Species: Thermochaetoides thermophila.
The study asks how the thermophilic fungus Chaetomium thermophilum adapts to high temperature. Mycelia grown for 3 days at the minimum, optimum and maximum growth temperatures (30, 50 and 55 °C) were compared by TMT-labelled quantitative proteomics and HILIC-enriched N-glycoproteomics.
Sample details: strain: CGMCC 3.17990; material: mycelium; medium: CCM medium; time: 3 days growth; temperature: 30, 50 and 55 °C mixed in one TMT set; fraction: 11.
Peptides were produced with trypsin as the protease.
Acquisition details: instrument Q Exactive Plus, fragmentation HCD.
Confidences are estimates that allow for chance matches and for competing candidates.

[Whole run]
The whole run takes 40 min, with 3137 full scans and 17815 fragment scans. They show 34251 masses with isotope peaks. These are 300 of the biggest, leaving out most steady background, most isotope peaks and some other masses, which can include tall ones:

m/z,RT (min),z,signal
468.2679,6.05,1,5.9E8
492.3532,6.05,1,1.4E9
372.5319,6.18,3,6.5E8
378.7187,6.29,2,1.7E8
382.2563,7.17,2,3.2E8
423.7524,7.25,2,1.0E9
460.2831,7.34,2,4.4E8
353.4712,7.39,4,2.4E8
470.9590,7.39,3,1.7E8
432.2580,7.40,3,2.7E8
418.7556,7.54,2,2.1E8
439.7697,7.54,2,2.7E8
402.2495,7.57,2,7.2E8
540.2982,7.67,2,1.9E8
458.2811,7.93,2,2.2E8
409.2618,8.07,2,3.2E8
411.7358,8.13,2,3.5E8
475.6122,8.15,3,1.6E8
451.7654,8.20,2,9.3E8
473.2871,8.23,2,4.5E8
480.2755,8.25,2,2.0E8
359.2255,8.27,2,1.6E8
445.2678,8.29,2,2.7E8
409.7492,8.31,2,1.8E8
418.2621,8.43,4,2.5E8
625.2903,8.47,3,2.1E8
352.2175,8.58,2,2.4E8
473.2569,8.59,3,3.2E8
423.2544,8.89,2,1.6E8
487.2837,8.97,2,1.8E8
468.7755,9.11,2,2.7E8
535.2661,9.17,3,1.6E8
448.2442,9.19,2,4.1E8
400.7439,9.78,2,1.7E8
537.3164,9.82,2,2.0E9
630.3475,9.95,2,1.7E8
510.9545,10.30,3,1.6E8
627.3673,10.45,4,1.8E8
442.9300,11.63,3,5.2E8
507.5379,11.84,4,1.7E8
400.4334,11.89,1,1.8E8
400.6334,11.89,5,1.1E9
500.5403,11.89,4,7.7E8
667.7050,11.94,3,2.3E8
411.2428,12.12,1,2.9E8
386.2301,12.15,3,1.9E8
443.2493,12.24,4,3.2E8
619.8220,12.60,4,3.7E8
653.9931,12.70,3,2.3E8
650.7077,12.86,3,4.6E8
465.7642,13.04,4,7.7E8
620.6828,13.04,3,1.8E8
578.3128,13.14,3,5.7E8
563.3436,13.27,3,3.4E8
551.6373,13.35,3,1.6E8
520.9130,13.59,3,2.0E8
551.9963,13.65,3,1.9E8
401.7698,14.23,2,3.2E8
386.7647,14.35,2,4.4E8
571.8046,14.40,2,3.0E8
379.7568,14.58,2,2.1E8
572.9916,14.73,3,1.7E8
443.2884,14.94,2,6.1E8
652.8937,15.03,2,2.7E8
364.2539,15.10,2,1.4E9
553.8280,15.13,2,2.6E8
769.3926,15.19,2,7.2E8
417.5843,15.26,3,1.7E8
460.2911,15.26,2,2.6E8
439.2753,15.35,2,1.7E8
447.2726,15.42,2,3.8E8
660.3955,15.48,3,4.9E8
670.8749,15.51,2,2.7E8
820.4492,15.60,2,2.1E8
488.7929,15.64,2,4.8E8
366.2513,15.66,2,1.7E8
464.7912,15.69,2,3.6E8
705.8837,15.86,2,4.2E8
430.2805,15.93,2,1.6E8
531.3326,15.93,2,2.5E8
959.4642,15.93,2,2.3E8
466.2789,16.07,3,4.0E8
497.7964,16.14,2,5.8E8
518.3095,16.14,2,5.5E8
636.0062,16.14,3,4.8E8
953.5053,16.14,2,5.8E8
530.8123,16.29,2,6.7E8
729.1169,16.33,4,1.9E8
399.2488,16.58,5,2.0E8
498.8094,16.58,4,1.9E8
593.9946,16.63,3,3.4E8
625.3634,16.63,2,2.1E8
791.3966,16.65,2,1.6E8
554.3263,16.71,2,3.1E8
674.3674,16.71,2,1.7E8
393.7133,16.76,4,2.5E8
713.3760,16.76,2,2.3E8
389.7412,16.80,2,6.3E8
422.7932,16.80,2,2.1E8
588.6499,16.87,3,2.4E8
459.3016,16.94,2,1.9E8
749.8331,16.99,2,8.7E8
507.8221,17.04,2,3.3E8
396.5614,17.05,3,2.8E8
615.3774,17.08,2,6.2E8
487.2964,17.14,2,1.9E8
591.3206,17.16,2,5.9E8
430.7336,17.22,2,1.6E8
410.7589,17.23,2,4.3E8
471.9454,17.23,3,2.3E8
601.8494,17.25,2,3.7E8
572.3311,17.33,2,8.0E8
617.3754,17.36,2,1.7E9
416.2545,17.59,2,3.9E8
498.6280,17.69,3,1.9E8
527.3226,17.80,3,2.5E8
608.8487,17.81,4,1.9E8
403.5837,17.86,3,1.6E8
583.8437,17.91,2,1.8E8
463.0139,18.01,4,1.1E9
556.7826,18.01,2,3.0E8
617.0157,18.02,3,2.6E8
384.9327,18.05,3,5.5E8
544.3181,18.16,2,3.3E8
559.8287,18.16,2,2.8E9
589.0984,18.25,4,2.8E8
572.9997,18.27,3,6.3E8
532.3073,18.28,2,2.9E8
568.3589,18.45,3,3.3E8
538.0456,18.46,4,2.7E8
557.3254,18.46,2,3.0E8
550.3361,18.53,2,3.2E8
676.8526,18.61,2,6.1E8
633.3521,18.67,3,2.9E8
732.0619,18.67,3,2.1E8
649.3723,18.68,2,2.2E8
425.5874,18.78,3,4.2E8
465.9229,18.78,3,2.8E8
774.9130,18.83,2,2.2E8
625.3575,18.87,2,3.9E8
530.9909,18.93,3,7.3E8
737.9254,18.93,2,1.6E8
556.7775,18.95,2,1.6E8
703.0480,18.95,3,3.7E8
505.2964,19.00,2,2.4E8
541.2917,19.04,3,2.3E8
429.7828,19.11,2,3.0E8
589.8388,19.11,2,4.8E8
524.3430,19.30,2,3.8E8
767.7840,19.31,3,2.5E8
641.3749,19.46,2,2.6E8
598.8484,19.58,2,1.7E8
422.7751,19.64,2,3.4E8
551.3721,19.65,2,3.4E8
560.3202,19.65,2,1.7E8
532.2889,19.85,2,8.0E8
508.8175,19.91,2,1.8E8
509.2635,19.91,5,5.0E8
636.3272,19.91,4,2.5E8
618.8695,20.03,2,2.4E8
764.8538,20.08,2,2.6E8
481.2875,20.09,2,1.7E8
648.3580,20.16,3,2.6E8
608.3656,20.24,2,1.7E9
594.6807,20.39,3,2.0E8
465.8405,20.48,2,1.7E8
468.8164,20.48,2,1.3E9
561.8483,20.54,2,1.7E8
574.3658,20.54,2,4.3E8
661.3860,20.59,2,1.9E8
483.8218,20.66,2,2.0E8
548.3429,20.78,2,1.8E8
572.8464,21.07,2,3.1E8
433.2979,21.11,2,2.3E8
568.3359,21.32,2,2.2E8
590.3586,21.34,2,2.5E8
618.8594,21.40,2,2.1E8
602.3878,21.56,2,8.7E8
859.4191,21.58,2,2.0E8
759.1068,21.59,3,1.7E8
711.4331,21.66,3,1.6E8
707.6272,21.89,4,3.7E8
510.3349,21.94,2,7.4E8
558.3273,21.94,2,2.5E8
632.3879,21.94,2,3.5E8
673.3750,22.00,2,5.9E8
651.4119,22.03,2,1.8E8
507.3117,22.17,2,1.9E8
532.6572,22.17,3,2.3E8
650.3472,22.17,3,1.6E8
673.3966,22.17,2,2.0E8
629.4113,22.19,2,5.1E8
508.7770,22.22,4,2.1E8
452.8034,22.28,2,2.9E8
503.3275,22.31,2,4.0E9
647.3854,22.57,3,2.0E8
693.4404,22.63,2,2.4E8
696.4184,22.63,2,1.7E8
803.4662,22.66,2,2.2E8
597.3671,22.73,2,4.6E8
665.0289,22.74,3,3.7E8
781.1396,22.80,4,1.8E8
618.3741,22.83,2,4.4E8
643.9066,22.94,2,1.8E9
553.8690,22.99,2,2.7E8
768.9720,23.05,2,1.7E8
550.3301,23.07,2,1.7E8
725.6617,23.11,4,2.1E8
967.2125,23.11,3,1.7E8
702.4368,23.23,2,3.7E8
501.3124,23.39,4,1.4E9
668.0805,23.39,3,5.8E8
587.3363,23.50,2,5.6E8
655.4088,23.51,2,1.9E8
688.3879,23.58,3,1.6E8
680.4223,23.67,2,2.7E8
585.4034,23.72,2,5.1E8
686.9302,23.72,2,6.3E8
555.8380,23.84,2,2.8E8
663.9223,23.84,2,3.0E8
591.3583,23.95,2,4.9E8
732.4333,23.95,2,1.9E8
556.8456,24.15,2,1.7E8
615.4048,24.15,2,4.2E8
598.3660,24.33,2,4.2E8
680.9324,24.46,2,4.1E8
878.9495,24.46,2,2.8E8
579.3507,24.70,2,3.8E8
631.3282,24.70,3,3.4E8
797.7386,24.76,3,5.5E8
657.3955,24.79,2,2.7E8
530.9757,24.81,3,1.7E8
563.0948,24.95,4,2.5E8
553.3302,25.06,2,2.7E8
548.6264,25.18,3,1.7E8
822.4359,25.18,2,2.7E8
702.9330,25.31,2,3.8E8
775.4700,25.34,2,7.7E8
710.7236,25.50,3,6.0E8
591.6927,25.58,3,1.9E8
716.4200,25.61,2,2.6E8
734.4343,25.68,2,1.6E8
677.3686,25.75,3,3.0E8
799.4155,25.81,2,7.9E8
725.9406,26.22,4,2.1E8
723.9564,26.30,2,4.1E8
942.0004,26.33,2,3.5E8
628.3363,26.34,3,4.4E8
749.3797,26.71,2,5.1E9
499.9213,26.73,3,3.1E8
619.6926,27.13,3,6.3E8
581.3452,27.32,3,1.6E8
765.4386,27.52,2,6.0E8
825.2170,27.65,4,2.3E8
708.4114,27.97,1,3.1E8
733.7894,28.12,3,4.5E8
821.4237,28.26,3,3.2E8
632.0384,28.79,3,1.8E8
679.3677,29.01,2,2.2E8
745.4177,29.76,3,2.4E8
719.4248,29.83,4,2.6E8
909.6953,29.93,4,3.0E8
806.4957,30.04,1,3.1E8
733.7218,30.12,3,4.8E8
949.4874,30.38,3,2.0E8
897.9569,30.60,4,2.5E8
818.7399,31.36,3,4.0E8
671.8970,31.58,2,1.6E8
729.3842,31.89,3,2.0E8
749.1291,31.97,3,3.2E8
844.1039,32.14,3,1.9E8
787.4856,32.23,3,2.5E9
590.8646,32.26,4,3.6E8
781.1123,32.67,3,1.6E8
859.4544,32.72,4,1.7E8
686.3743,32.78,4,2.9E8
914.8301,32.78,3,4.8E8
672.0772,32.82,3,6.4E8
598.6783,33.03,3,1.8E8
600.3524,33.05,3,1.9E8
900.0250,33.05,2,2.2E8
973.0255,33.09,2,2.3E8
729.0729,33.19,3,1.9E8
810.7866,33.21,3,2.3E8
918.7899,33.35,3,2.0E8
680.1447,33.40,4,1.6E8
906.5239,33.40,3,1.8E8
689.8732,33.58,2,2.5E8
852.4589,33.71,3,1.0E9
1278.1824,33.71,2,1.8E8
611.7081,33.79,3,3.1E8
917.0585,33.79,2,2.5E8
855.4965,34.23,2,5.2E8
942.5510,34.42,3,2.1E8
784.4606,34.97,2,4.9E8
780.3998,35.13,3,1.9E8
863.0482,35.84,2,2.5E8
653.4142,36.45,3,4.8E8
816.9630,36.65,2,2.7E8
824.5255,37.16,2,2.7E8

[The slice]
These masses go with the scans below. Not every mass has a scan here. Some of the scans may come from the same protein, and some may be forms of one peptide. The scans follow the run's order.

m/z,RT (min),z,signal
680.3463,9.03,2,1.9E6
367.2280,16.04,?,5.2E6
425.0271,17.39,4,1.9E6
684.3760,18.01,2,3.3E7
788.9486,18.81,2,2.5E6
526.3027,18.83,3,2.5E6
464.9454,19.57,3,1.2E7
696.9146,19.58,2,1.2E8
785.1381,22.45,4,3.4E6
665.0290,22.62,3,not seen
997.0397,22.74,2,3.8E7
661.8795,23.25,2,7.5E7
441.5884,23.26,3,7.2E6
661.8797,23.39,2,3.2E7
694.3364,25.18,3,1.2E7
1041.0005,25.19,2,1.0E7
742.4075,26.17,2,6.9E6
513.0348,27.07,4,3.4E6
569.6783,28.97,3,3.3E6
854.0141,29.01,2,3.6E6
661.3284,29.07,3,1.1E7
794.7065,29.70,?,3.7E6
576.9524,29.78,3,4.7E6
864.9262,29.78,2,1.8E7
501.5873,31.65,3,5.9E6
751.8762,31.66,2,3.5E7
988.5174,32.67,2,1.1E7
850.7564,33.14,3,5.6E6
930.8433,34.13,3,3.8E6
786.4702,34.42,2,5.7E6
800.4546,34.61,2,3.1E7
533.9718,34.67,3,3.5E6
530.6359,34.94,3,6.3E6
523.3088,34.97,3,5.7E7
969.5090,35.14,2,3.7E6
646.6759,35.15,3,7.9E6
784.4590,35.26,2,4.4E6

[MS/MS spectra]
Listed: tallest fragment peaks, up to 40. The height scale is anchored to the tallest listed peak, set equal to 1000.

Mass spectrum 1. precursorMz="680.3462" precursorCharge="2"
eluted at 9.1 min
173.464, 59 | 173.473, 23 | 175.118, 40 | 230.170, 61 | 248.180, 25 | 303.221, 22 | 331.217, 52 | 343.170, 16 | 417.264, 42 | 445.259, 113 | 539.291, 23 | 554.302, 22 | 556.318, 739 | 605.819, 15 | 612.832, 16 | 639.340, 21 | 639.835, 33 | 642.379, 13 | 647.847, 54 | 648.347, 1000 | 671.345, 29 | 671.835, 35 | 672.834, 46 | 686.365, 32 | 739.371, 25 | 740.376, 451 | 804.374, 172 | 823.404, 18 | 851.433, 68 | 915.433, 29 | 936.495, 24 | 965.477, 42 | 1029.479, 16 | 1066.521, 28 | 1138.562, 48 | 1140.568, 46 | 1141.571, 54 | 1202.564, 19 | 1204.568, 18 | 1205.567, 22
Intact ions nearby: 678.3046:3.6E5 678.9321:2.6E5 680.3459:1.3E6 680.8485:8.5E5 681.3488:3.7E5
Interpreted peaks:
y1	175.118
cleaved tag	230.170
a1	303.221
b1	331.217
y3-NH3	343.170
a2	417.264
b2	445.259
y5-NH3	539.291
y5	556.318
precursor-CH4SO^2	648.347
y6	671.345
precursor-NH3^2	671.835
b5-CH4SO	740.376
b5	804.374
y8-CH4SO	851.433
y8	915.433
b7-CH4SO	936.495
y9-CH4SO	965.477
y9	1029.479
Top hit: [+229.1629]-TNPM[+15.9949]DPVQGR - 0.99

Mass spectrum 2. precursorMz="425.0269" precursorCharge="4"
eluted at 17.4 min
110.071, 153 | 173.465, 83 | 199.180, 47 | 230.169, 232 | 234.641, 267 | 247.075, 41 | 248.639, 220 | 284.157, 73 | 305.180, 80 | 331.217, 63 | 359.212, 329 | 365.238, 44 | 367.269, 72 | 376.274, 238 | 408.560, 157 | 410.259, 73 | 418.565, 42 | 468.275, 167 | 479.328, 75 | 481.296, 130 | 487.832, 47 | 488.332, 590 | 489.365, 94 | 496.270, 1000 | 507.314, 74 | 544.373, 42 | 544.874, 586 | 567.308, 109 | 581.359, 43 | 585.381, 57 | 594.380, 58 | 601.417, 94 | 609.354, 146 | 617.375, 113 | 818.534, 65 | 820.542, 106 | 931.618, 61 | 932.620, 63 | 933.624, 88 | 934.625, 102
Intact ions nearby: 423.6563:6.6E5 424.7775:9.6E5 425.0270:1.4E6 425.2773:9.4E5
Interpreted peaks:
immonium H	110.071
cleaved tag	230.169
b2^2	248.639
b3^2	305.180
a1	331.217
b1	359.212
y2^2	367.269
y1	376.274
a2	468.275
y4-H2O^2	479.328
y4^2	488.332
b2	496.270
y5^2	544.874
a3	581.359
y6^2	601.417
b3	609.354
Top hit: [+229.1629]-EHLLELK[+229.1629]K[+229.1629] - 0.99

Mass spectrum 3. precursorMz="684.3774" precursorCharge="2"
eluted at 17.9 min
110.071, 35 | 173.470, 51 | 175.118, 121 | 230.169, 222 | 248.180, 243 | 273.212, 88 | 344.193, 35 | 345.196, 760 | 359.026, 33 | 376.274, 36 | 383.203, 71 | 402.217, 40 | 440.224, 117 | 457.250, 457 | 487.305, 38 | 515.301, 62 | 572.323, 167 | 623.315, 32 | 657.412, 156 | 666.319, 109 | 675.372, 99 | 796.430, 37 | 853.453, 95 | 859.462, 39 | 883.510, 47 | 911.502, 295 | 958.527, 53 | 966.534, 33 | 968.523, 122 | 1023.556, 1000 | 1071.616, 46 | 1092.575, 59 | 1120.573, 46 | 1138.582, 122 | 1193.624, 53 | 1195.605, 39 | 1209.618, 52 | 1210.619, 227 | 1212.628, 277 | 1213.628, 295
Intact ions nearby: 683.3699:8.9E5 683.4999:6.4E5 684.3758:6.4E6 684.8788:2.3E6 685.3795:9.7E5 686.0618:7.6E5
Interpreted peaks:
y1	175.118
cleaved tag	230.169
b1	345.196
y3-NH3	383.203
b2	402.217
y4-NH3	440.224
y4	457.250
a3	487.305
b3	515.301
b4	572.323
y6-NH3	666.319
precursor-H2O^2	675.372
y7	796.430
y8	853.453
a7	883.510
b7	911.502
y9	966.534
b8	968.523
y10	1023.556
b10	1193.624
Top hit: [+229.1629]-N[+0.9840]GLGLPEGPQR - 0.99

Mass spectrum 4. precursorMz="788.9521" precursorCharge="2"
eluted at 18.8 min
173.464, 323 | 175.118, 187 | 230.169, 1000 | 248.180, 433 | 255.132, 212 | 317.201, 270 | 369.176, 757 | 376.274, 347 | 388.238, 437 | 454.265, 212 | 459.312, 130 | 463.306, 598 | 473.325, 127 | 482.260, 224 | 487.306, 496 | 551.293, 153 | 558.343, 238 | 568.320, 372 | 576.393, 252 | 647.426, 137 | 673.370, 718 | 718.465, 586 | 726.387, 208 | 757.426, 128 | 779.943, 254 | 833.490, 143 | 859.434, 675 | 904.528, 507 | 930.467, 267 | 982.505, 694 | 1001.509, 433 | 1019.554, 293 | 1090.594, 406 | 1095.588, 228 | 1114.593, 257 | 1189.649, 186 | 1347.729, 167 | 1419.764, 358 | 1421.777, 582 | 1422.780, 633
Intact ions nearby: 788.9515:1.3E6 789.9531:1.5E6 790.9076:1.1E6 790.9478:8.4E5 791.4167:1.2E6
Interpreted peaks:
cleaved tag	230.169
b1	317.201
y1	376.274
b2	388.238
a3	459.312
y2	463.306
b3	487.306
b4	558.343
y3	576.393
y4	647.426
b5	673.370
y5	718.465
precursor-H2O^2	779.943
y6	833.490
b7	859.434
y7	904.528
b8	930.467
b9	1001.509
y8	1019.554
y9	1090.594
b10	1114.593
y10	1189.649
Top hit: [+229.1629]-SAVADADAAISK[+229.1629] - 0.99

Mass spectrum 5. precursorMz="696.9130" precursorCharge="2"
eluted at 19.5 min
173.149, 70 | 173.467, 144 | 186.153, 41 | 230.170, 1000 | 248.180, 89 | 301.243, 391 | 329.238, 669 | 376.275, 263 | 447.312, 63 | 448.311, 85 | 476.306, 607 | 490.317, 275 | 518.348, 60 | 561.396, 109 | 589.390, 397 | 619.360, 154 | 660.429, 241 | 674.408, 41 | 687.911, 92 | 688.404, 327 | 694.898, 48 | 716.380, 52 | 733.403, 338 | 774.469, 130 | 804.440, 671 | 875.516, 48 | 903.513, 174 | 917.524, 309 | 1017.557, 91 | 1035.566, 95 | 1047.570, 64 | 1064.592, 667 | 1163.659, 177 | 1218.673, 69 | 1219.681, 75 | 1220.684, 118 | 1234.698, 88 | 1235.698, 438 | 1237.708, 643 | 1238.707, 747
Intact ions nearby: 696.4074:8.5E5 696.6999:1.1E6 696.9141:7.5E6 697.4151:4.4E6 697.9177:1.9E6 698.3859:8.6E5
Interpreted peaks:
cleaved tag	230.170
a1	301.243
b1	329.238
y1	376.275
a2	448.311
b2	476.306
y2	490.317
a3	561.396
b3	589.390
y3	619.360
b4	660.429
precursor-H2O^2	687.911
precursor-NH3^2	688.404
y4-NH3	716.380
y4	733.403
b5	774.469
y5	804.440
a6	875.516
b6	903.513
y6	917.524
b7	1017.557
y7-NH3	1047.570
y7	1064.592
Top hit: [+229.1629]-VFIANENK[+229.1629] - 0.99

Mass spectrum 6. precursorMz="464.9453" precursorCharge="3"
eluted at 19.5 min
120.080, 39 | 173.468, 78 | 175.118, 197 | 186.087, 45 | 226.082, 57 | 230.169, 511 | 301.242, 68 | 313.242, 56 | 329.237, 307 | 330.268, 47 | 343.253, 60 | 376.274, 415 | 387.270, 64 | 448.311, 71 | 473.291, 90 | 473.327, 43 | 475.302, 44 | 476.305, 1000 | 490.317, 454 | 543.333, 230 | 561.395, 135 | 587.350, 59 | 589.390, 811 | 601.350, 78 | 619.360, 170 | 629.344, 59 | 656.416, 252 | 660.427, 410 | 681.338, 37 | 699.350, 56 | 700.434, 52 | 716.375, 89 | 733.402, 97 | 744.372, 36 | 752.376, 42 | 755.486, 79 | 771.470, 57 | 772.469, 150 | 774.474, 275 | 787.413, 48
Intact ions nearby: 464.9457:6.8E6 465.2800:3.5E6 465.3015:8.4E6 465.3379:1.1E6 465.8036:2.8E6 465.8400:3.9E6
The same neutral mass as scan 5, at another charge and at about the same time. Shared peaks include that scan's b2, b3, b4, b5, y1, y2, y3 and y4.
Interpreted peaks:
immonium F	120.080
internal AN	186.087
cleaved tag	230.169
a1	301.242
b1	329.237
y1	376.274
a2	448.311
y2-NH3	473.291
b2	476.305
y2	490.317
a3	561.395
b3	589.390
y3-H2O	601.350
y3	619.360
b4	660.427
y4-NH3	716.375
y4	733.402
b5	774.474
y5-NH3	787.413
Top hit: [+229.1629]-VFIANENK[+229.1629] - 0.99

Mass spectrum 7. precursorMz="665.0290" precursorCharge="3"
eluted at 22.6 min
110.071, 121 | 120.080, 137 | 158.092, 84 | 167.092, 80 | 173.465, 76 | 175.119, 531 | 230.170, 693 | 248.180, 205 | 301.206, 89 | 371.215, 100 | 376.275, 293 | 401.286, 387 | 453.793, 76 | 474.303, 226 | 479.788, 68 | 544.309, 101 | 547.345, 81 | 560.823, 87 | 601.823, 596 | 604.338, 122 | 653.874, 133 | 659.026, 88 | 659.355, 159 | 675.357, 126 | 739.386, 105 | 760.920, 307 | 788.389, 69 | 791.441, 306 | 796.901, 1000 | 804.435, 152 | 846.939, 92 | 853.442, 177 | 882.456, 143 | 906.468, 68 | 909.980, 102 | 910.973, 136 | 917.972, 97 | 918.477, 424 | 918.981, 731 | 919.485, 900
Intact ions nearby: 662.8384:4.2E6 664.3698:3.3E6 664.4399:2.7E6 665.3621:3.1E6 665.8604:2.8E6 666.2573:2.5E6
Interpreted peaks:
immonium F	120.080
y1-NH3	158.092
y1	175.119
cleaved tag	230.170
b1	301.206
y3	401.286
b5^2	479.788
b6^2	544.309
b7^2	601.823
precursor-H2O^3	659.026
precursor-NH3^3	659.355
b8^2	675.357
b9^2	739.386
b10-NH3^2	788.389
y6	791.441
b10^2	796.901
y12^2	846.939
b11^2	853.442
y7	906.468
b12^2	909.980
Top hit: [+229.1629]-AGK[+229.1629]ENEDFQDLLR - 0.99

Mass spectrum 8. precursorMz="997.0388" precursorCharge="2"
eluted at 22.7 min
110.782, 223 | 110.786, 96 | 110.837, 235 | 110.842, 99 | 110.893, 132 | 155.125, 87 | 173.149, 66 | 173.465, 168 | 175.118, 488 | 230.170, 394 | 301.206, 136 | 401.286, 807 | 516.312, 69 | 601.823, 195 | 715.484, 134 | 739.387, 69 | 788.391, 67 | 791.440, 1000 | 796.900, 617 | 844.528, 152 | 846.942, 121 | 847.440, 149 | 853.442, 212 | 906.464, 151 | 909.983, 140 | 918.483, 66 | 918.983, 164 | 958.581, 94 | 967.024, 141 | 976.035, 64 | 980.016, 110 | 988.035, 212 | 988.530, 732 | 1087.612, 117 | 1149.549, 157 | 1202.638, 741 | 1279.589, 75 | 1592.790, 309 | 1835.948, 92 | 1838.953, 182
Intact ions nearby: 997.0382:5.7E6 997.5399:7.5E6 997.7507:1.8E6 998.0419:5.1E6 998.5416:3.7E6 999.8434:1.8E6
Same neutral mass as scan 7, in a different charge state and at about the same time. The peaks in common include scan 7's b10^2, b11^2, b12^2, y1, y3, y6, y7 and y12^2.
Interpreted peaks:
y1	175.118
cleaved tag	230.170
b1	301.206
y3	401.286
y4	516.312
b7^2	601.823
b3	715.484
b9^2	739.387
b10-NH3^2	788.391
y6	791.440
b10^2	796.900
b4	844.528
y12^2	846.942
y12^2 iso1	847.440
b11^2	853.442
y7	906.464
b12^2	909.983
precursor-H2O^2	988.035
precursor-NH3^2	988.530
b6	1087.612
y9	1149.549
b7	1202.638
b10	1592.790
Top hit: [+229.1629]-AGK[+229.1629]ENEDFQDLLR - 0.99

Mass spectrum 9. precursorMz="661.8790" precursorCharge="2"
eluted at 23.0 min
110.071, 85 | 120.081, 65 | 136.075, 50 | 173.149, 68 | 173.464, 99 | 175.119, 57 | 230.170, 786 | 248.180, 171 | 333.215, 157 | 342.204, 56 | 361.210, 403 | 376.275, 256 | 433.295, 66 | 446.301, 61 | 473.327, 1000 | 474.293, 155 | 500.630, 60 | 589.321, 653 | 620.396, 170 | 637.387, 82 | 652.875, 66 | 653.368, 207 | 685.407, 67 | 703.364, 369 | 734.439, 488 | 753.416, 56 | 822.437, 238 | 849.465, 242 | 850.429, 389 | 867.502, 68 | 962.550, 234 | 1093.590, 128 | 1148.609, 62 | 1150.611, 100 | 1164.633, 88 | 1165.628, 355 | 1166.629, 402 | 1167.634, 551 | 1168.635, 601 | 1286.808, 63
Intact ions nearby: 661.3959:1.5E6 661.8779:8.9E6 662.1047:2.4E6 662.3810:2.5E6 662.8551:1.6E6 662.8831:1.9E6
Interpreted peaks:
immonium F	120.081
cleaved tag	230.170
a1	333.215
b1	361.210
y1	376.275
a2	446.301
y2	473.327
b2	474.293
b3	589.321
y3	620.396
precursor-H2O^2	652.875
precursor-NH3^2	653.368
b4	703.364
y4	734.439
a5	822.437
y5	849.465
b5	850.429
y6	962.550
Top hit: [+229.1629]-MIDNFPK[+229.1629] - 0.99

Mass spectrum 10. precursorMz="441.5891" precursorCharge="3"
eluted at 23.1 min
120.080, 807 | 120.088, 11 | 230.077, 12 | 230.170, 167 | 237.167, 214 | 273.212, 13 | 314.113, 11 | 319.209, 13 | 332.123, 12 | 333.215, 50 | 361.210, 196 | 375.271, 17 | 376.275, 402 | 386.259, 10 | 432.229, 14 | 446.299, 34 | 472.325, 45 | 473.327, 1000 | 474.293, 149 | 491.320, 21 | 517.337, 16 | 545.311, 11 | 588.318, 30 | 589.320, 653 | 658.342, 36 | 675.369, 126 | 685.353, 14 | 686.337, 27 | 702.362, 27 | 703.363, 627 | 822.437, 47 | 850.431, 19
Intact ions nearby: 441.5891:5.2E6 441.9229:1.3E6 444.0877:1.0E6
Same neutral mass as scan 9, at another charge and at about the same time. The peaks in common include that scan's b1, b2, b3, b4, b5, y1 and y2.
Interpreted peaks:
immonium F	120.080
internal DN	230.077
cleaved tag	230.170
y2^2	237.167
a1	333.215
b1	361.210
y1	376.275
a2	446.299
y2	473.327
b2	474.293
b3	589.320
a4	675.369
b4-H2O	685.353
b4-NH3	686.337
b4	703.363
a5	822.437
b5	850.431
Top hit: [+229.1629]-MIDNFPK[+229.1629] - 0.99

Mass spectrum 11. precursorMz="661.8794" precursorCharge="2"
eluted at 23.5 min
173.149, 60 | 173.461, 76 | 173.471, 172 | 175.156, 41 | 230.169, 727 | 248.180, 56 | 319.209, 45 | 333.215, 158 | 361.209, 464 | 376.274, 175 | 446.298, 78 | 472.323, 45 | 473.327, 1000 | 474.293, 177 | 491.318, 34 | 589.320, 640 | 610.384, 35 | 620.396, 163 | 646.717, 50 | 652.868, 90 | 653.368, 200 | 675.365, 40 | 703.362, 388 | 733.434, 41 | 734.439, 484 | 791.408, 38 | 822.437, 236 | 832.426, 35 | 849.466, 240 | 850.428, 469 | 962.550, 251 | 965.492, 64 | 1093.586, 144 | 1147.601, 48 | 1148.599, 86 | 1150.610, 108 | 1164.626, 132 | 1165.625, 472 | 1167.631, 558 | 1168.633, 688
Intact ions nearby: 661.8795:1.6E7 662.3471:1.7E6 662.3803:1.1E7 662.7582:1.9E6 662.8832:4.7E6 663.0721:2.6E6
Same precursor as scan 9. Shared peaks include scan 9's b4, b5, y1, y2, y3, y4, y5 and y6.
Interpreted peaks:
cleaved tag	230.169
a1	333.215
b1	361.209
y1	376.274
a2	446.298
y2	473.327
b2	474.293
b3	589.320
y3	620.396
precursor-H2O^2	652.868
precursor-NH3^2	653.368
a4	675.365
b4	703.362
y4	734.439
a5	822.437
b5-H2O	832.426
y5	849.466
b5	850.428
y6	962.550
Top hit: [+229.1629]-MIDNFPK[+229.1629] - 0.99

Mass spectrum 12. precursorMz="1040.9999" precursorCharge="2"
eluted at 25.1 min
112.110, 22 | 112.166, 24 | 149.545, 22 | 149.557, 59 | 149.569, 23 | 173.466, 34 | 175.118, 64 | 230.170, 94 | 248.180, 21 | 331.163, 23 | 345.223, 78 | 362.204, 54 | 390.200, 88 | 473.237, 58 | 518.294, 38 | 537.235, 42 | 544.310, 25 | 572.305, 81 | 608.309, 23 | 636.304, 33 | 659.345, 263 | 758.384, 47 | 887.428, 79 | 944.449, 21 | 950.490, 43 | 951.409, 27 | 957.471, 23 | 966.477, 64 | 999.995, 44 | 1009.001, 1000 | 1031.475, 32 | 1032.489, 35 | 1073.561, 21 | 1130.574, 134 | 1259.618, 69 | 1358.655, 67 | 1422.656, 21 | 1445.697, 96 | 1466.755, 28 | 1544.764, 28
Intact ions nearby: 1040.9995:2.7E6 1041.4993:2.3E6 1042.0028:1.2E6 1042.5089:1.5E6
Interpreted peaks:
y1	175.118
cleaved tag	230.170
y3	345.223
a1	362.204
b1	390.200
b2-CH4SO	473.237
b2	537.235
b3-CH4SO	572.305
a3	608.309
b3	636.304
y6	659.345
b4-CH4SO	758.384
b5-CH4SO	887.428
b6-CH4SO	944.449
precursor-CH4SO^2	1009.001
b7-CH4SO	1031.475
precursor-NH3^2	1032.489
y10	1073.561
y11	1130.574
y12	1259.618
b10-CH4SO	1358.655
b10	1422.656
y13	1445.697
y14	1544.764
Top hit: [+229.1629]-C[+57.0215]M[+15.9949]VWEGSVLDANEGIR - 0.99

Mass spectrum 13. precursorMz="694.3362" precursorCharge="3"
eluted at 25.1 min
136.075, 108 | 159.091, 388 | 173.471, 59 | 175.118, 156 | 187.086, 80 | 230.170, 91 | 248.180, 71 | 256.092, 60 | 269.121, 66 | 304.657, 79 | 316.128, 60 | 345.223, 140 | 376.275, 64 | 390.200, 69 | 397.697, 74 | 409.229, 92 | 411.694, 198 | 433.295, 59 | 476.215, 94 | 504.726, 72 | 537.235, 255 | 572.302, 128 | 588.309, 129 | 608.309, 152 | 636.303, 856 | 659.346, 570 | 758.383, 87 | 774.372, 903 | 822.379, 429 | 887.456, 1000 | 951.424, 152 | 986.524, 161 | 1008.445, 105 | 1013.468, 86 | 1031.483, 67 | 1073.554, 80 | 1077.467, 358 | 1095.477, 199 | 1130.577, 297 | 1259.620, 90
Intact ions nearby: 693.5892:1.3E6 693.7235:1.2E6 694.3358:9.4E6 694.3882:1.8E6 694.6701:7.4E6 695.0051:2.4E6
The same neutral mass as scan 12, in a different charge state and at about the same time. Recurring here: that scan's b2, b3, y1, y3, y6, y10, y11 and y12.
Interpreted peaks:
immonium W	159.091
y1	175.118
cleaved tag	230.170
internal WE	316.128
y3	345.223
b1	390.200
b2	537.235
b3-CH4SO	572.302
y5	588.309
a3	608.309
b3	636.303
y6	659.346
b4-CH4SO	758.383
y7	774.372
b4	822.379
y8	887.456
b5	951.424
y9	986.524
b6	1008.445
b7-CH4SO	1031.483
y10	1073.554
b7-H2O	1077.467
b7	1095.477
y11	1130.577
y12	1259.620
Top hit: [+229.1629]-C[+57.0215]M[+15.9949]VWEGSVLDANEGIR - 0.99

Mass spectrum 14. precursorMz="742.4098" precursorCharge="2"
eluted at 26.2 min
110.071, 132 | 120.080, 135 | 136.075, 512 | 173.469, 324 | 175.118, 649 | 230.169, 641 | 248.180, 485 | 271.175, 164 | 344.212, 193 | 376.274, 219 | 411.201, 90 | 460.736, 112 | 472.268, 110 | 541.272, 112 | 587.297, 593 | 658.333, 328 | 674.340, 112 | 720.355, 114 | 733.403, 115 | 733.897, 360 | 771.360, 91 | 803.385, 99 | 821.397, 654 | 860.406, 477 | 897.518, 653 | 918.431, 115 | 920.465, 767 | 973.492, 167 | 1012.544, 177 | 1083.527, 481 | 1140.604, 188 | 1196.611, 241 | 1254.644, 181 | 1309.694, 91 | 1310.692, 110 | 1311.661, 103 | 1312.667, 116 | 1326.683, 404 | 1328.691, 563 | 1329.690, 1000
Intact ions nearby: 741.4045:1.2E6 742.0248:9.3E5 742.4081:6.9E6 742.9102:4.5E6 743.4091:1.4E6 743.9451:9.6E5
Interpreted peaks:
immonium Y	136.075
y1	175.118
cleaved tag	230.169
y2-NH3	271.175
b1	344.212
b2	472.268
b3	587.297
b4	658.333
precursor-H2O^2	733.403
precursor-NH3^2	733.897
b5-H2O	803.385
b5	821.397
y7	897.518
b6	920.465
y8	1012.544
b7	1083.527
y9	1140.604
b8	1196.611
b9	1309.694
b9 iso1	1310.692
Top hit: [+229.1629]-NQDAYVYLLR - 0.99

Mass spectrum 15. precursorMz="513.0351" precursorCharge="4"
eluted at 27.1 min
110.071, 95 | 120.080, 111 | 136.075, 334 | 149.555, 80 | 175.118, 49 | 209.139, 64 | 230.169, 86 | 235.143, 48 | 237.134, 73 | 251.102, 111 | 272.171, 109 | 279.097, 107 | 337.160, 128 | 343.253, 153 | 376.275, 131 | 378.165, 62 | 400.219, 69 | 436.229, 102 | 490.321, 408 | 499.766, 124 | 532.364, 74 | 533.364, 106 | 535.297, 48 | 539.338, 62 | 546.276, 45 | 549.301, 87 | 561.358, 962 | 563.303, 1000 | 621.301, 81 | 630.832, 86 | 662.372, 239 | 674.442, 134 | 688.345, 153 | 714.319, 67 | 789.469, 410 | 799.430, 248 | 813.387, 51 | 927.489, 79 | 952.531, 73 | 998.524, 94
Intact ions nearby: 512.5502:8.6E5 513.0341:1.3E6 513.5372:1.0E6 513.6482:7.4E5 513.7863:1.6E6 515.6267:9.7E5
Interpreted peaks:
immonium H	110.071
immonium F	120.080
immonium Y	136.075
y1	175.118
internal HV-CO	209.139
cleaved tag	230.169
internal HV	237.134
internal DY-CO	251.102
y2	272.171
internal DY	279.097
internal AQH	337.160
b1	343.253
internal DYV	378.165
y7^2	400.219
internal VAQH	436.229
b2	490.321
y9^2	499.766
a3	533.364
y5-NH3	546.276
y10^2	549.301
b3	561.358
y5	563.303
y11^2	630.832
y6	662.372
b4	674.442
y12^2	688.345
b5	789.469
y7	799.430
y8	927.489
b6	952.531
y9	998.524
Top hit: [+229.1629]-LFAIDYVAQHVPGHPR - 0.99

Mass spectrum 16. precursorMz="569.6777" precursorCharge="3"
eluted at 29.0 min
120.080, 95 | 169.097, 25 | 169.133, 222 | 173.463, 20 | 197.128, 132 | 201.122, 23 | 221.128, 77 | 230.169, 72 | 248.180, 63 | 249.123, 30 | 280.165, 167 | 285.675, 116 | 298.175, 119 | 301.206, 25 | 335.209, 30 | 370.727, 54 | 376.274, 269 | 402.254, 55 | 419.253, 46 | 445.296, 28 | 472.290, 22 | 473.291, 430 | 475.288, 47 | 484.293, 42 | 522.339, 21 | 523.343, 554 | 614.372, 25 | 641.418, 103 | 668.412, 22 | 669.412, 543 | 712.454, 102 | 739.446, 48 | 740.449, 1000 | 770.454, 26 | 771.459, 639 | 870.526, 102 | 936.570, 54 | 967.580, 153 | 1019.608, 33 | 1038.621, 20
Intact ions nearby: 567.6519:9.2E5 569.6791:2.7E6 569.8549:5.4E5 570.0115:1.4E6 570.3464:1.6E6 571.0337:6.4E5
Interpreted peaks:
immonium F	120.080
internal AP	169.097
internal PV-CO	169.133
internal PV	197.128
internal VT	201.122
internal TF-CO	221.128
cleaved tag	230.169
internal TF	249.123
internal PVT-H2O	280.165
internal PVT	298.175
b1	301.206
y1	376.274
b2	402.254
a3	445.296
b3	473.291
y6-H2O^2	475.288
y6^2	484.293
y2	523.343
a5	641.418
b5	669.412
a6	712.454
b6	740.449
y4	771.459
y5	870.526
b8	936.570
y6	967.580
b9-H2O	1019.608
y7	1038.621
Top hit: [+229.1629]-ATAPVAPVTFFK[+229.1629] - 0.99

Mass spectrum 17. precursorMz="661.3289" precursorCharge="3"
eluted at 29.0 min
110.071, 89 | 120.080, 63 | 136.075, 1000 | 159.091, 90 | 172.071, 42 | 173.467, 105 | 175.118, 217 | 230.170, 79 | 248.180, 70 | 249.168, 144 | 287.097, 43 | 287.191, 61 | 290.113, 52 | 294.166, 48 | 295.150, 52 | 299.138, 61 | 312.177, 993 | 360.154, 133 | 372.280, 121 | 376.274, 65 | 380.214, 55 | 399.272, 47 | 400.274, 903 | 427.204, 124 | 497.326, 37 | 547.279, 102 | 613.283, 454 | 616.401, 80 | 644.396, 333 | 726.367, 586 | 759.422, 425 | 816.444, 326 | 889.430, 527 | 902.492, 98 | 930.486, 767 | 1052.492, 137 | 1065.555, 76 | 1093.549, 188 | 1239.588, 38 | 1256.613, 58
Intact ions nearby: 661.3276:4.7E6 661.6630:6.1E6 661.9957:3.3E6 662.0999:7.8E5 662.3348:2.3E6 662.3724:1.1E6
Interpreted peaks:
immonium H	110.071
immonium F	120.080
immonium Y	136.075
immonium W	159.091
internal GN	172.071
y1	175.118
cleaved tag	230.170
internal DGN	287.097
b1	287.191
y2-H2O	294.166
y2-NH3	295.150
y2	312.177
internal PFD	360.154
a2	372.280
b2	400.274
y3	427.204
b3	497.326
y4	613.283
a4	616.401
b4	644.396
y5	726.367
b5	759.422
b6	816.444
y6	889.430
a7	902.492
b7	930.486
y7	1052.492
a8	1065.555
b8	1093.549
b9-NH3	1239.588
b9	1256.613
Top hit: [+229.1629]-GLPFDGNYYLWDHR - 0.99

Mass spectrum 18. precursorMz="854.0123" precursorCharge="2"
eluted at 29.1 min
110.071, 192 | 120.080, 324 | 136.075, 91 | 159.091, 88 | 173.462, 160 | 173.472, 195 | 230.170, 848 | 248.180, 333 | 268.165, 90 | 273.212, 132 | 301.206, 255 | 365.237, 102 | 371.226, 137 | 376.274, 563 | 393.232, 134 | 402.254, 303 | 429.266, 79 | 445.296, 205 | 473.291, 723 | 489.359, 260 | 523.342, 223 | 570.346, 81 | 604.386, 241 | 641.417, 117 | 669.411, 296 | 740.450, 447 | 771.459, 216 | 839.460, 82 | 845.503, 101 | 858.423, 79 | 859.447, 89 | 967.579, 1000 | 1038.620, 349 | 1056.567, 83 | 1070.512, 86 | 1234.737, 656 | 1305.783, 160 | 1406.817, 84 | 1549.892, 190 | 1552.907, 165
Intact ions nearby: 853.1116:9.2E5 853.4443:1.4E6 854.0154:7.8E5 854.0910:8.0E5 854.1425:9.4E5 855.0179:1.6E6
Same neutral mass as scan 16, at another charge and at about the same time. The peaks in common include scan 16's b3, b5, b6, y1, y2, y4, y6 and y7.
Interpreted peaks:
immonium F	120.080
cleaved tag	230.170
internal APV	268.165
a1	273.212
b1	301.206
y1	376.274
b2	402.254
a3	445.296
b3	473.291
y2	523.342
b4	570.346
a5	641.417
b5	669.411
b6	740.450
y4	771.459
precursor-NH3^2	845.503
y6	967.579
y7	1038.620
y9	1234.737
y10	1305.783
y11	1406.817
Top hit: [+229.1629]-ATAPVAPVTFFK[+229.1629] - 0.99

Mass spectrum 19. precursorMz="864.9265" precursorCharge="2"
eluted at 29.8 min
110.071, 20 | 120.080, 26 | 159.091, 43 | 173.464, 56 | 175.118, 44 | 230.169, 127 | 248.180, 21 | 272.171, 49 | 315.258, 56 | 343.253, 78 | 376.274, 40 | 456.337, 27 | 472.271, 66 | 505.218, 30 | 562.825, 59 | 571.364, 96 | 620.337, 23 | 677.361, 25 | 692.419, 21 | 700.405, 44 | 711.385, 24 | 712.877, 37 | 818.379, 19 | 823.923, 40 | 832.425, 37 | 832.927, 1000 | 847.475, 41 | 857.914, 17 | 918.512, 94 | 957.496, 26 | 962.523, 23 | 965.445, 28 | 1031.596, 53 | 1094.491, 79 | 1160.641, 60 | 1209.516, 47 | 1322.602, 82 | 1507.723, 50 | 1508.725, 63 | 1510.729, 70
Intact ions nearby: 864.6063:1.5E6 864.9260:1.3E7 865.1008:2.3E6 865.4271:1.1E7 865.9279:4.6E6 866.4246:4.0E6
Interpreted peaks:
immonium F	120.080
y1	175.118
cleaved tag	230.169
a1	315.258
b1	343.253
b2	456.337
y4-CH4SO	505.218
b3	571.364
b4	700.405
y7-CH4SO	818.379
precursor-CH4SO^2	832.927
b5	847.475
b6	918.512
y8-CH4SO	965.445
b7	1031.596
y9-CH4SO	1094.491
b8	1160.641
y10-CH4SO	1209.516
y11-CH4SO	1322.602
Top hit: [+229.1629]-ILDEFAIEC[+57.0215]SM[+15.9949]R - 0.99

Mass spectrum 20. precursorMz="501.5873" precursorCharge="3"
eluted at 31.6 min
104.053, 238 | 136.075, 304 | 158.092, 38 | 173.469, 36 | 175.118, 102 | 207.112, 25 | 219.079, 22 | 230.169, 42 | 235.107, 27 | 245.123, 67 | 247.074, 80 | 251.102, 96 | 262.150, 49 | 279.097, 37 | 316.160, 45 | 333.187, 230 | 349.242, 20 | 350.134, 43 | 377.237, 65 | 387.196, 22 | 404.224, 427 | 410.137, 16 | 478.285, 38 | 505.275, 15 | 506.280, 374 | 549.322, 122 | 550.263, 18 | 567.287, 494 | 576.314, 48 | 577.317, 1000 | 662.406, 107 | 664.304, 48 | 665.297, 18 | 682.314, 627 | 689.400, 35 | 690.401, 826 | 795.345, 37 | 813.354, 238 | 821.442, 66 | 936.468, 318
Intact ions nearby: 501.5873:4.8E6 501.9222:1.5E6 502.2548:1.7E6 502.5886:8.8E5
Interpreted peaks:
immonium M	104.053
immonium Y	136.075
y1-NH3	158.092
y1	175.118
internal YA-CO	207.112
internal MD-CO	219.079
cleaved tag	230.169
internal YA	235.107
y2-NH3	245.123
internal MD	247.074
internal DY-CO	251.102
y2	262.150
internal DY	279.097
y3-NH3	316.160
y3	333.187
a1	349.242
internal DYA	350.134
b1	377.237
y4-NH3	387.196
y4	404.224
internal MDY	410.137
a2	478.285
b2	506.280
a3	549.322
y5-NH3	550.263
y5	567.287
b3	577.317
a4	662.406
y6-H2O	664.304
y6	682.314
b4	690.401
y7-H2O	795.345
y7	813.354
b5	821.442
b6	936.468
Top hit: [+229.1629]-FEALMDYAASR - 0.99

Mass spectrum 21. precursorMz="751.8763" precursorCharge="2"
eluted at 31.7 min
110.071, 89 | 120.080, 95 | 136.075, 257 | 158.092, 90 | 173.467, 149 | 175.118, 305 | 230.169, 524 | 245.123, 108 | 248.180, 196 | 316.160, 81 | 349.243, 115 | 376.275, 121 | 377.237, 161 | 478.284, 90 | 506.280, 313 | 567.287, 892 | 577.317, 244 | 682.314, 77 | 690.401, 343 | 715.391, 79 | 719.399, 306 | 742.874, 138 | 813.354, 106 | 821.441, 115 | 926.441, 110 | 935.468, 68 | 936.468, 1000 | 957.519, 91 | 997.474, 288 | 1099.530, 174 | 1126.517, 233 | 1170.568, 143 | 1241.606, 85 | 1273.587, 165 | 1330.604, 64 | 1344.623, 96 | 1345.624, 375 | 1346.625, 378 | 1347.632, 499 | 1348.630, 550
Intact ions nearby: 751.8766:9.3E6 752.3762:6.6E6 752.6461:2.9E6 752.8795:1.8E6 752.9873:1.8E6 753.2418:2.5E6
Same neutral mass as scan 20, at another charge and at about the same time. Recurring here: scan 20's b3, b4, b5, b6, y1, y5, y6 and y7.
Interpreted peaks:
immonium F	120.080
immonium Y	136.075
y1-NH3	158.092
y1	175.118
cleaved tag	230.169
y2-NH3	245.123
y3-NH3	316.160
a1	349.243
b1	377.237
a2	478.284
b2	506.280
y5	567.287
b3	577.317
y6	682.314
b4	690.401
precursor-H2O^2	742.874
y7	813.354
b5	821.441
y8	926.441
b6	936.468
y9	997.474
b7	1099.530
y10	1126.517
b8	1170.568
b9	1241.606
Top hit: [+229.1629]-FEALMDYAASR - 0.99

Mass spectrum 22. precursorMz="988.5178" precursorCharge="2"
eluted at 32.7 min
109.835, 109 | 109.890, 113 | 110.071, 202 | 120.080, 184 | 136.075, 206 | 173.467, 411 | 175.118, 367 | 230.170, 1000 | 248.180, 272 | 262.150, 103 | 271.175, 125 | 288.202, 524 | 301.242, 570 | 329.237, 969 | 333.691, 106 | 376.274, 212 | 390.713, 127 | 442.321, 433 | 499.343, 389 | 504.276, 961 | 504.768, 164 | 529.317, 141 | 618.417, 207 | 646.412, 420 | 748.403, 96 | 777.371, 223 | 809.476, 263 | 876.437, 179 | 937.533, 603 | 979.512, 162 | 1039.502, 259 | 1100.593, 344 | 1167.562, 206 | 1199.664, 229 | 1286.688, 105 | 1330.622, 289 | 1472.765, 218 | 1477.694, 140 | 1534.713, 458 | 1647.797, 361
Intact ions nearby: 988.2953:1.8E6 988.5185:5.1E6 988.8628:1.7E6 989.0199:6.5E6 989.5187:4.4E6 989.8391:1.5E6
Interpreted peaks:
immonium F	120.080
immonium Y	136.075
y1	175.118
cleaved tag	230.170
y2-NH3	271.175
y2	288.202
a1	301.242
b1	329.237
b2	442.321
b3	499.343
y4	504.276
a4	618.417
b4	646.412
y7	777.371
b5	809.476
y8	876.437
b6	937.533
precursor-H2O^2	979.512
y9	1039.502
b7	1100.593
y10	1167.562
b8	1199.664
b9	1286.688
y11	1330.622
b11	1472.765
y12	1477.694
y13	1534.713
y14	1647.797
Top hit: [+229.1629]-VLGFYQYVSADSELR - 0.99

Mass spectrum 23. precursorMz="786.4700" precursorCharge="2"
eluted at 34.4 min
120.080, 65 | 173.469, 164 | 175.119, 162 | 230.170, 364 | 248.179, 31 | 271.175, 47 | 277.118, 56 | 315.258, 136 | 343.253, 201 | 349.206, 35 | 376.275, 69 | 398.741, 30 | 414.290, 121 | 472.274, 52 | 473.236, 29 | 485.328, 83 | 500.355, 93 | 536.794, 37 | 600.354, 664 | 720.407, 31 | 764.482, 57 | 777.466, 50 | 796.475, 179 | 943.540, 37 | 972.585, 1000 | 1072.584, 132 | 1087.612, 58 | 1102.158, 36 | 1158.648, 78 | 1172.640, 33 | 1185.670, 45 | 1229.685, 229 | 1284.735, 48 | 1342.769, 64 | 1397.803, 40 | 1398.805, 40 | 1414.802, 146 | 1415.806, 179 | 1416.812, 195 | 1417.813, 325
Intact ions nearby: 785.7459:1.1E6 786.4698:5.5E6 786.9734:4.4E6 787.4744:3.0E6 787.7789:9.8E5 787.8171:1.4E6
Interpreted peaks:
immonium F	120.080
y1	175.119
cleaved tag	230.170
y2-NH3	271.175
internal FQ[+0.9840]	277.118
a1	315.258
b1	343.253
b2	414.290
internal PVFQ[+0.9840]	473.236
b3	485.328
y4	500.355
b4	600.354
precursor-H2O^2	777.466
b6	796.475
b7	943.540
y8	972.585
b8	1072.584
y9	1087.612
y10	1158.648
b9	1185.670
y11	1229.685
b10	1284.735
Top hit: [+229.1629]-IAADPVFQ[+0.9840]LVLR - 0.99

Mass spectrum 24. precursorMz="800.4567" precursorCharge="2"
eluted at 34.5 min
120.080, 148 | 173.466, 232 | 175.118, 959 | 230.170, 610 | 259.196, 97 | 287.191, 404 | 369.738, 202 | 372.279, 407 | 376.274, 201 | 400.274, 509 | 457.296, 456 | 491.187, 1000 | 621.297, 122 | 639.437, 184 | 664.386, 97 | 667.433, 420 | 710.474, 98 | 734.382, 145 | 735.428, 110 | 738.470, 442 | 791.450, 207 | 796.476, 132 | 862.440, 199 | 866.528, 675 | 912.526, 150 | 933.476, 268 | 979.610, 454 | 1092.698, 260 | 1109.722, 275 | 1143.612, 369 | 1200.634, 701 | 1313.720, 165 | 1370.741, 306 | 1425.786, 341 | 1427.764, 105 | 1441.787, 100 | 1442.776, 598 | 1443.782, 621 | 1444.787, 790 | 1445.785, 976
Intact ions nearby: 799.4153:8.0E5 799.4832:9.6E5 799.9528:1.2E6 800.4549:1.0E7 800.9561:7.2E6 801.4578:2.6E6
Interpreted peaks:
y1	175.118
cleaved tag	230.170
a1	259.196
b1	287.191
a2	372.279
b2	400.274
b3	457.296
y3-NH3	491.187
y4	621.297
a5	639.437
b5	667.433
a6	710.474
y5	734.382
b6	738.470
precursor-H2O^2	791.450
y6	862.440
b7	866.528
y7	933.476
b8	979.610
b9	1092.698
y9	1143.612
y10	1200.634
y11	1313.720
b11	1425.786
Top hit: [+229.1629]-GLGPLAQLIW[+31.9898]DR - 0.90

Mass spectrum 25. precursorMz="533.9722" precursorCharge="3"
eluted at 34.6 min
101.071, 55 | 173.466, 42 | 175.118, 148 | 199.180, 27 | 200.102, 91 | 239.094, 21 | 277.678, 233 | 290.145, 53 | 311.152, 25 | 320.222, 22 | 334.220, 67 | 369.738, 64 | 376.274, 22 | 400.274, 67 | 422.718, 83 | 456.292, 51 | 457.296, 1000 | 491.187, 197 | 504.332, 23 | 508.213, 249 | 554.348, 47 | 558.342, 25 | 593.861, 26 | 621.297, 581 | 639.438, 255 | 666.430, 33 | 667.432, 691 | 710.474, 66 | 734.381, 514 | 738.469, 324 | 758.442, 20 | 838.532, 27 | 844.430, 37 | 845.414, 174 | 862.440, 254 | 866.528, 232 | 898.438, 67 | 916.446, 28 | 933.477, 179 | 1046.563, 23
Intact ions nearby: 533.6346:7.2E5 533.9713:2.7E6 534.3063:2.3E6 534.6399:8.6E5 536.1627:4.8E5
Same neutral mass as scan 24, in a different charge state and at about the same time. The peaks in common include scan 24's b5, b6, b7, y1, y4, y5, y6 and y7.
Interpreted peaks:
immonium Q	101.071
y1	175.118
internal AQ	200.102
y2	290.145
y4^2	311.152
b2	400.274
y6-H2O^2	422.718
b3	457.296
y3-NH3	491.187
y3	508.213
b4	554.348
y4	621.297
a5	639.438
b5	667.432
a6	710.474
y5	734.381
b6	738.469
a7	838.532
y6-H2O	844.430
y6-NH3	845.414
y6	862.440
b7	866.528
y7-NH3	916.446
y7	933.477
y8	1046.563
Top hit: [+229.1629]-GLGPLAQLIW[+31.9898]DR - 0.90

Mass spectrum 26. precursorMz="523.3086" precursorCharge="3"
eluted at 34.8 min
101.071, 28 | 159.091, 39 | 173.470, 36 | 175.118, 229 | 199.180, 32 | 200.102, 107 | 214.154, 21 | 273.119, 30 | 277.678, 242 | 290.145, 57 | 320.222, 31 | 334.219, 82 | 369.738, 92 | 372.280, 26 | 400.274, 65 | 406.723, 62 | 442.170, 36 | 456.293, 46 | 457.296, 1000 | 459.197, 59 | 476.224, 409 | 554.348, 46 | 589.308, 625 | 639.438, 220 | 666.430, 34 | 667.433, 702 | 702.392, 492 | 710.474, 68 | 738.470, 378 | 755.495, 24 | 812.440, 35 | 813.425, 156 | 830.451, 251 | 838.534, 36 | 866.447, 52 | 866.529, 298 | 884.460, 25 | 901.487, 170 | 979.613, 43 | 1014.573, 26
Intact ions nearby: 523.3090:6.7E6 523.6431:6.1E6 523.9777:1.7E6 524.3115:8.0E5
Against scan 25, this peptide measures about 31.99 Da lighter. The peaks in common include that scan's b2, b3, b4, b5, b6, b7, y1 and y2. Moved by the same mass: that scan's y3 to 476.224, y4 to 589.308, y5 to 702.392, y6 to 830.451, y7 to 901.487.
Interpreted peaks:
immonium Q	101.071
immonium W	159.091
y1	175.118
internal AQ	200.102
y2-NH3	273.119
y2	290.145
a2	372.280
b2	400.274
y6-H2O^2	406.723
b3	457.296
y3-NH3	459.197
y3	476.224
b4	554.348
y4	589.308
a5	639.438
b5	667.433
y5	702.392
a6	710.474
b6	738.470
y6-H2O	812.440
y6-NH3	813.425
y6	830.451
a7	838.534
b7	866.529
y7-NH3	884.460
y7	901.487
b8	979.613
y8	1014.573
Top hit: [+229.1629]-GLGPLAQLIWDR - 0.99

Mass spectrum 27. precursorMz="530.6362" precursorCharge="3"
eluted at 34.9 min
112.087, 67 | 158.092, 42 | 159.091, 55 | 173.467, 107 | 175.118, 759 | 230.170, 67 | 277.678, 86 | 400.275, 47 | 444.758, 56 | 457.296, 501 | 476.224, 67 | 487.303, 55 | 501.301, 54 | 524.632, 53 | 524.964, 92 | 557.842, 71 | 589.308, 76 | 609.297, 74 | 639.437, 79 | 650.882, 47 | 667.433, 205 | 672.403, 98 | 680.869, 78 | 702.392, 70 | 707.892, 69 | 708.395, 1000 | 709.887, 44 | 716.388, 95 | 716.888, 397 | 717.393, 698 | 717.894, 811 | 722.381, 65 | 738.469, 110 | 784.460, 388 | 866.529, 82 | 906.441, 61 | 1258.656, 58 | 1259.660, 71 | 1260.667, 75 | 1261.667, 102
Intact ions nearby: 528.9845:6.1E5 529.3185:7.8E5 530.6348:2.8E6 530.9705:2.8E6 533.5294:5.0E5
Interpreted peaks: no ion series assigned
Top hit: unassigned

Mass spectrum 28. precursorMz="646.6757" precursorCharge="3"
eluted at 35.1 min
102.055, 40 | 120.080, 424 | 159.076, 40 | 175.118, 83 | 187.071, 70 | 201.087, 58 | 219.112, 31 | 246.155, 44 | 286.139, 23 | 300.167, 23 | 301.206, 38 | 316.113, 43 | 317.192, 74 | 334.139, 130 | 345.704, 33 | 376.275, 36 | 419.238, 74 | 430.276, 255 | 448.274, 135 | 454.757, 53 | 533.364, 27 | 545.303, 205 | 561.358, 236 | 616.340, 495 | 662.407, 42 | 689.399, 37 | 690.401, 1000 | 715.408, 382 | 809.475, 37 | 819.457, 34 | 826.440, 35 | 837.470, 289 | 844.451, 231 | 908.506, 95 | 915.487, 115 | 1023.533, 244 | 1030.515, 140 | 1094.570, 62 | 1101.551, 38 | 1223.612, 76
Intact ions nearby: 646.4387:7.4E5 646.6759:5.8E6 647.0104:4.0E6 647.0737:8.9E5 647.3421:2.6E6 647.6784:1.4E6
Interpreted peaks:
immonium E	102.055
immonium F	120.080
internal AD-CO	159.076
y1	175.118
internal AD	187.071
internal AE	201.087
internal FA	219.112
y2	246.155
internal VAD	286.139
y3-NH3	300.167
b1	301.206
internal DAE	316.113
y3	317.192
internal FAD	334.139
y4	430.276
b2	448.274
a3	533.364
y5	545.303
b3	561.358
y6	616.340
a4	662.407
b4	690.401
y7	715.408
a5	809.475
b5-H2O	819.457
y8-H2O	826.440
b5	837.470
y8	844.451
b6	908.506
y9	915.487
b7	1023.533
y10	1030.515
b8	1094.570
y11	1101.551
b9	1223.612
Top hit: [+229.1629]-AFIEFADAEVADIAAR - 0.99

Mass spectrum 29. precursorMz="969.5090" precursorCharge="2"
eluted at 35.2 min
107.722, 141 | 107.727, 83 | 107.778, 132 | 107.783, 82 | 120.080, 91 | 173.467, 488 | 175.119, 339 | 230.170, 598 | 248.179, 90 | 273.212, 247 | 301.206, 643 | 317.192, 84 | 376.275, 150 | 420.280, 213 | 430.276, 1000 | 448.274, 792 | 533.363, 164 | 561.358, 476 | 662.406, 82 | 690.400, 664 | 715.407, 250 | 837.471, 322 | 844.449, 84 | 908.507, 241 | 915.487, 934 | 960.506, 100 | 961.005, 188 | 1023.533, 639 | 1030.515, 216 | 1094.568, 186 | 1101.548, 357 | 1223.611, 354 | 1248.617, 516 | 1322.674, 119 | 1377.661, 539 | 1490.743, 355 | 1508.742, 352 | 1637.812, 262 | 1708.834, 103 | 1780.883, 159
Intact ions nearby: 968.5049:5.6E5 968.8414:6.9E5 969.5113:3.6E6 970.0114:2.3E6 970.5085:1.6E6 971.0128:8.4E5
Same neutral mass as scan 28, in a different charge state and at about the same time. The peaks in common include scan 28's y1, y3, y4, y7, y8, y9, y10 and y11.
Interpreted peaks:
immonium F	120.080
y1	175.119
cleaved tag	230.170
a1	273.212
b1	301.206
y3	317.192
a2	420.280
y4	430.276
b2	448.274
a3	533.363
b3	561.358
a4	662.406
b4	690.400
y7	715.407
b5	837.471
y8	844.449
b6	908.507
y9	915.487
precursor-H2O^2	960.506
precursor-NH3^2	961.005
b7	1023.533
y10	1030.515
b8	1094.568
y11	1101.548
b9	1223.611
y12	1248.617
b10	1322.674
y13	1377.661
y14	1490.743
b12	1508.742
y15	1637.812
Top hit: [+229.1629]-AFIEFADAEVADIAAR - 0.99

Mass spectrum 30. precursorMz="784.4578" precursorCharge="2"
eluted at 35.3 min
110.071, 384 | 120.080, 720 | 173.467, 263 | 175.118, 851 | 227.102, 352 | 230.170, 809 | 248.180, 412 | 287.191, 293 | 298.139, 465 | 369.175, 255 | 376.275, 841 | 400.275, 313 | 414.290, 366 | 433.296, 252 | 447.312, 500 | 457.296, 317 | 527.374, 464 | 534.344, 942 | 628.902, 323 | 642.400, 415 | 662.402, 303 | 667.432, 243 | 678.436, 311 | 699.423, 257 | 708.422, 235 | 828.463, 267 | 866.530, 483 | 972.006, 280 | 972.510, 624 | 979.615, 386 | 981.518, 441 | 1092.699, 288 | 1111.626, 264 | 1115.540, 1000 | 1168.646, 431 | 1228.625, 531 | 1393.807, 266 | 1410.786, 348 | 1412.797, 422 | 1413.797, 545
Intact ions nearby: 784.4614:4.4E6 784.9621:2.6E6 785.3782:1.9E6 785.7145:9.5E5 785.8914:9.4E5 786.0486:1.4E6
Same neutral mass as scan 26, in a different charge state. The peaks in common include scan 26's b2, b3, b5, b7, b8 and y1.
Interpreted peaks:
y1	175.118
cleaved tag	230.170
b1	287.191
b2	400.275
b3	457.296
b5	667.432
b7	866.530
b8	979.615
b9	1092.699
y9	1111.626
y10	1168.646
b11	1393.807
Top hit: [+229.1629]-GLGPLAQLIWDR - 0.99

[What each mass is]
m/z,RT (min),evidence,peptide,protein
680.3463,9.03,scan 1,[+229.1629]-TNPM[+15.9949]DPVQGR,Metalloendopeptidase-like protein (G0S7K9)
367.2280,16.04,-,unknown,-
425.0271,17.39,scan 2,[+229.1629]-EHLLELK[+229.1629]K[+229.1629],Metalloendopeptidase-like protein (G0S7K9)
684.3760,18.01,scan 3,[+229.1629]-N[+0.9840]GLGLPEGPQR,Metalloendopeptidase-like protein (G0S7K9)
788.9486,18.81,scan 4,[+229.1629]-SAVADADAAISK[+229.1629],Putative RNA-binding protein (G0S1H0)
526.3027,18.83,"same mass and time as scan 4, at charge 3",[+229.1629]-SAVADADAAISK[+229.1629],Putative RNA-binding protein (G0S1H0)
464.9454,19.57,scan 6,[+229.1629]-VFIANENK[+229.1629],Metalloendopeptidase-like protein (G0S7K9)
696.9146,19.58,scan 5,[+229.1629]-VFIANENK[+229.1629],Metalloendopeptidase-like protein (G0S7K9)
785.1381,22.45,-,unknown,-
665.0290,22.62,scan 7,[+229.1629]-AGK[+229.1629]ENEDFQDLLR,Citrate synthase (G0S0Q0)
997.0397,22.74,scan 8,[+229.1629]-AGK[+229.1629]ENEDFQDLLR,Citrate synthase (G0S0Q0)
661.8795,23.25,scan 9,[+229.1629]-MIDNFPK[+229.1629],Citrate synthase (G0S0Q0)
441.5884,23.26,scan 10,[+229.1629]-MIDNFPK[+229.1629],Citrate synthase (G0S0Q0)
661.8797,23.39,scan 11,[+229.1629]-MIDNFPK[+229.1629],Citrate synthase (G0S0Q0)
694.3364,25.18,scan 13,[+229.1629]-C[+57.0215]M[+15.9949]VWEGSVLDANEGIR,Citrate synthase (G0S0Q0)
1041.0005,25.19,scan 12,[+229.1629]-C[+57.0215]M[+15.9949]VWEGSVLDANEGIR,Citrate synthase (G0S0Q0)
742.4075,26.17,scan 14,[+229.1629]-NQDAYVYLLR,Protein arginine N-methyltransferase (G0RY83)
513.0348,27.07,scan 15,[+229.1629]-LFAIDYVAQHVPGHPR,Protein arginine N-methyltransferase (G0RY83)
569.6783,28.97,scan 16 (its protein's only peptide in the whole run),[+229.1629]-ATAPVAPVTFFK[+229.1629],Pre-mRNA-splicing factor CWC24 (G0S108) (rests on one peptide)
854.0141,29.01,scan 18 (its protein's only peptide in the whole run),[+229.1629]-ATAPVAPVTFFK[+229.1629],Pre-mRNA-splicing factor CWC24 (G0S108) (rests on one peptide)
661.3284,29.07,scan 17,[+229.1629]-GLPFDGNYYLWDHR,Metalloendopeptidase-like protein (G0S7K9)
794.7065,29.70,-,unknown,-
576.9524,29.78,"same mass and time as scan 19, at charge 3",[+229.1629]-ILDEFAIEC[+57.0215]SM[+15.9949]R,Metalloendopeptidase-like protein (G0S7K9)
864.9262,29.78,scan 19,[+229.1629]-ILDEFAIEC[+57.0215]SM[+15.9949]R,Metalloendopeptidase-like protein (G0S7K9)
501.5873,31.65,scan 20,[+229.1629]-FEALMDYAASR,Citrate synthase (G0S0Q0)
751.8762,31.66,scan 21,[+229.1629]-FEALMDYAASR,Citrate synthase (G0S0Q0)
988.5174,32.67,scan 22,[+229.1629]-VLGFYQYVSADSELR,Metalloendopeptidase-like protein (G0S7K9)
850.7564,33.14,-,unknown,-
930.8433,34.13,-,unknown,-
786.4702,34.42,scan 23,[+229.1629]-IAADPVFQ[+0.9840]LVLR,Citrate synthase (G0S0Q0)
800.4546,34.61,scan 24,[+229.1629]-GLGPLAQLIW[+31.9898]DR,Citrate synthase (G0S0Q0)
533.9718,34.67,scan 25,[+229.1629]-GLGPLAQLIW[+31.9898]DR,Citrate synthase (G0S0Q0)
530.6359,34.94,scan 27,unknown,-
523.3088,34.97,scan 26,[+229.1629]-GLGPLAQLIWDR,Citrate synthase (G0S0Q0)
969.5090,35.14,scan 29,[+229.1629]-AFIEFADAEVADIAAR,Putative RNA-binding protein (G0S1H0)
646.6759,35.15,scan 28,[+229.1629]-AFIEFADAEVADIAAR,Putative RNA-binding protein (G0S1H0)
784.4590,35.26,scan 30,[+229.1629]-GLGPLAQLIWDR,Citrate synthase (G0S0Q0)

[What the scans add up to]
- Scans 1, 2, 3, 5, 6, 17, 19 and 22: 7 peptides of Metalloendopeptidase-like protein (CTHT_0036690, G0S7K9, Chaetomium thermophilum). These scans cover residues 74-88, 97-108, 165-175, 257-264, 327-334, 341-354 and 673-682 of its 722 residues.
- Scans 4, 28 and 29: 2 peptides of Putative RNA-binding protein (CTHT_0013570, G0S1H0, Chaetomium thermophilum). These scans cover residues 12-23 and 231-246 of its 414 residues.
- Scans 7, 8, 9, 10, 11, 12, 13, 20, 21, 23, 24, 25, 26 and 30: 6 peptides of Citrate synthase (CTHT_0010810, G0S0Q0, Chaetomium thermophilum). These scans cover residues 80-95, 157-163, 251-263, 364-374, 377-388 and 438-449 of its 473 residues.
- Scans 14 and 15: 2 peptides of Protein arginine N-methyltransferase (CTHT_0005770, G0RY83, Chaetomium thermophilum). These scans cover residues 484-493 and 604-619 of its 793 residues.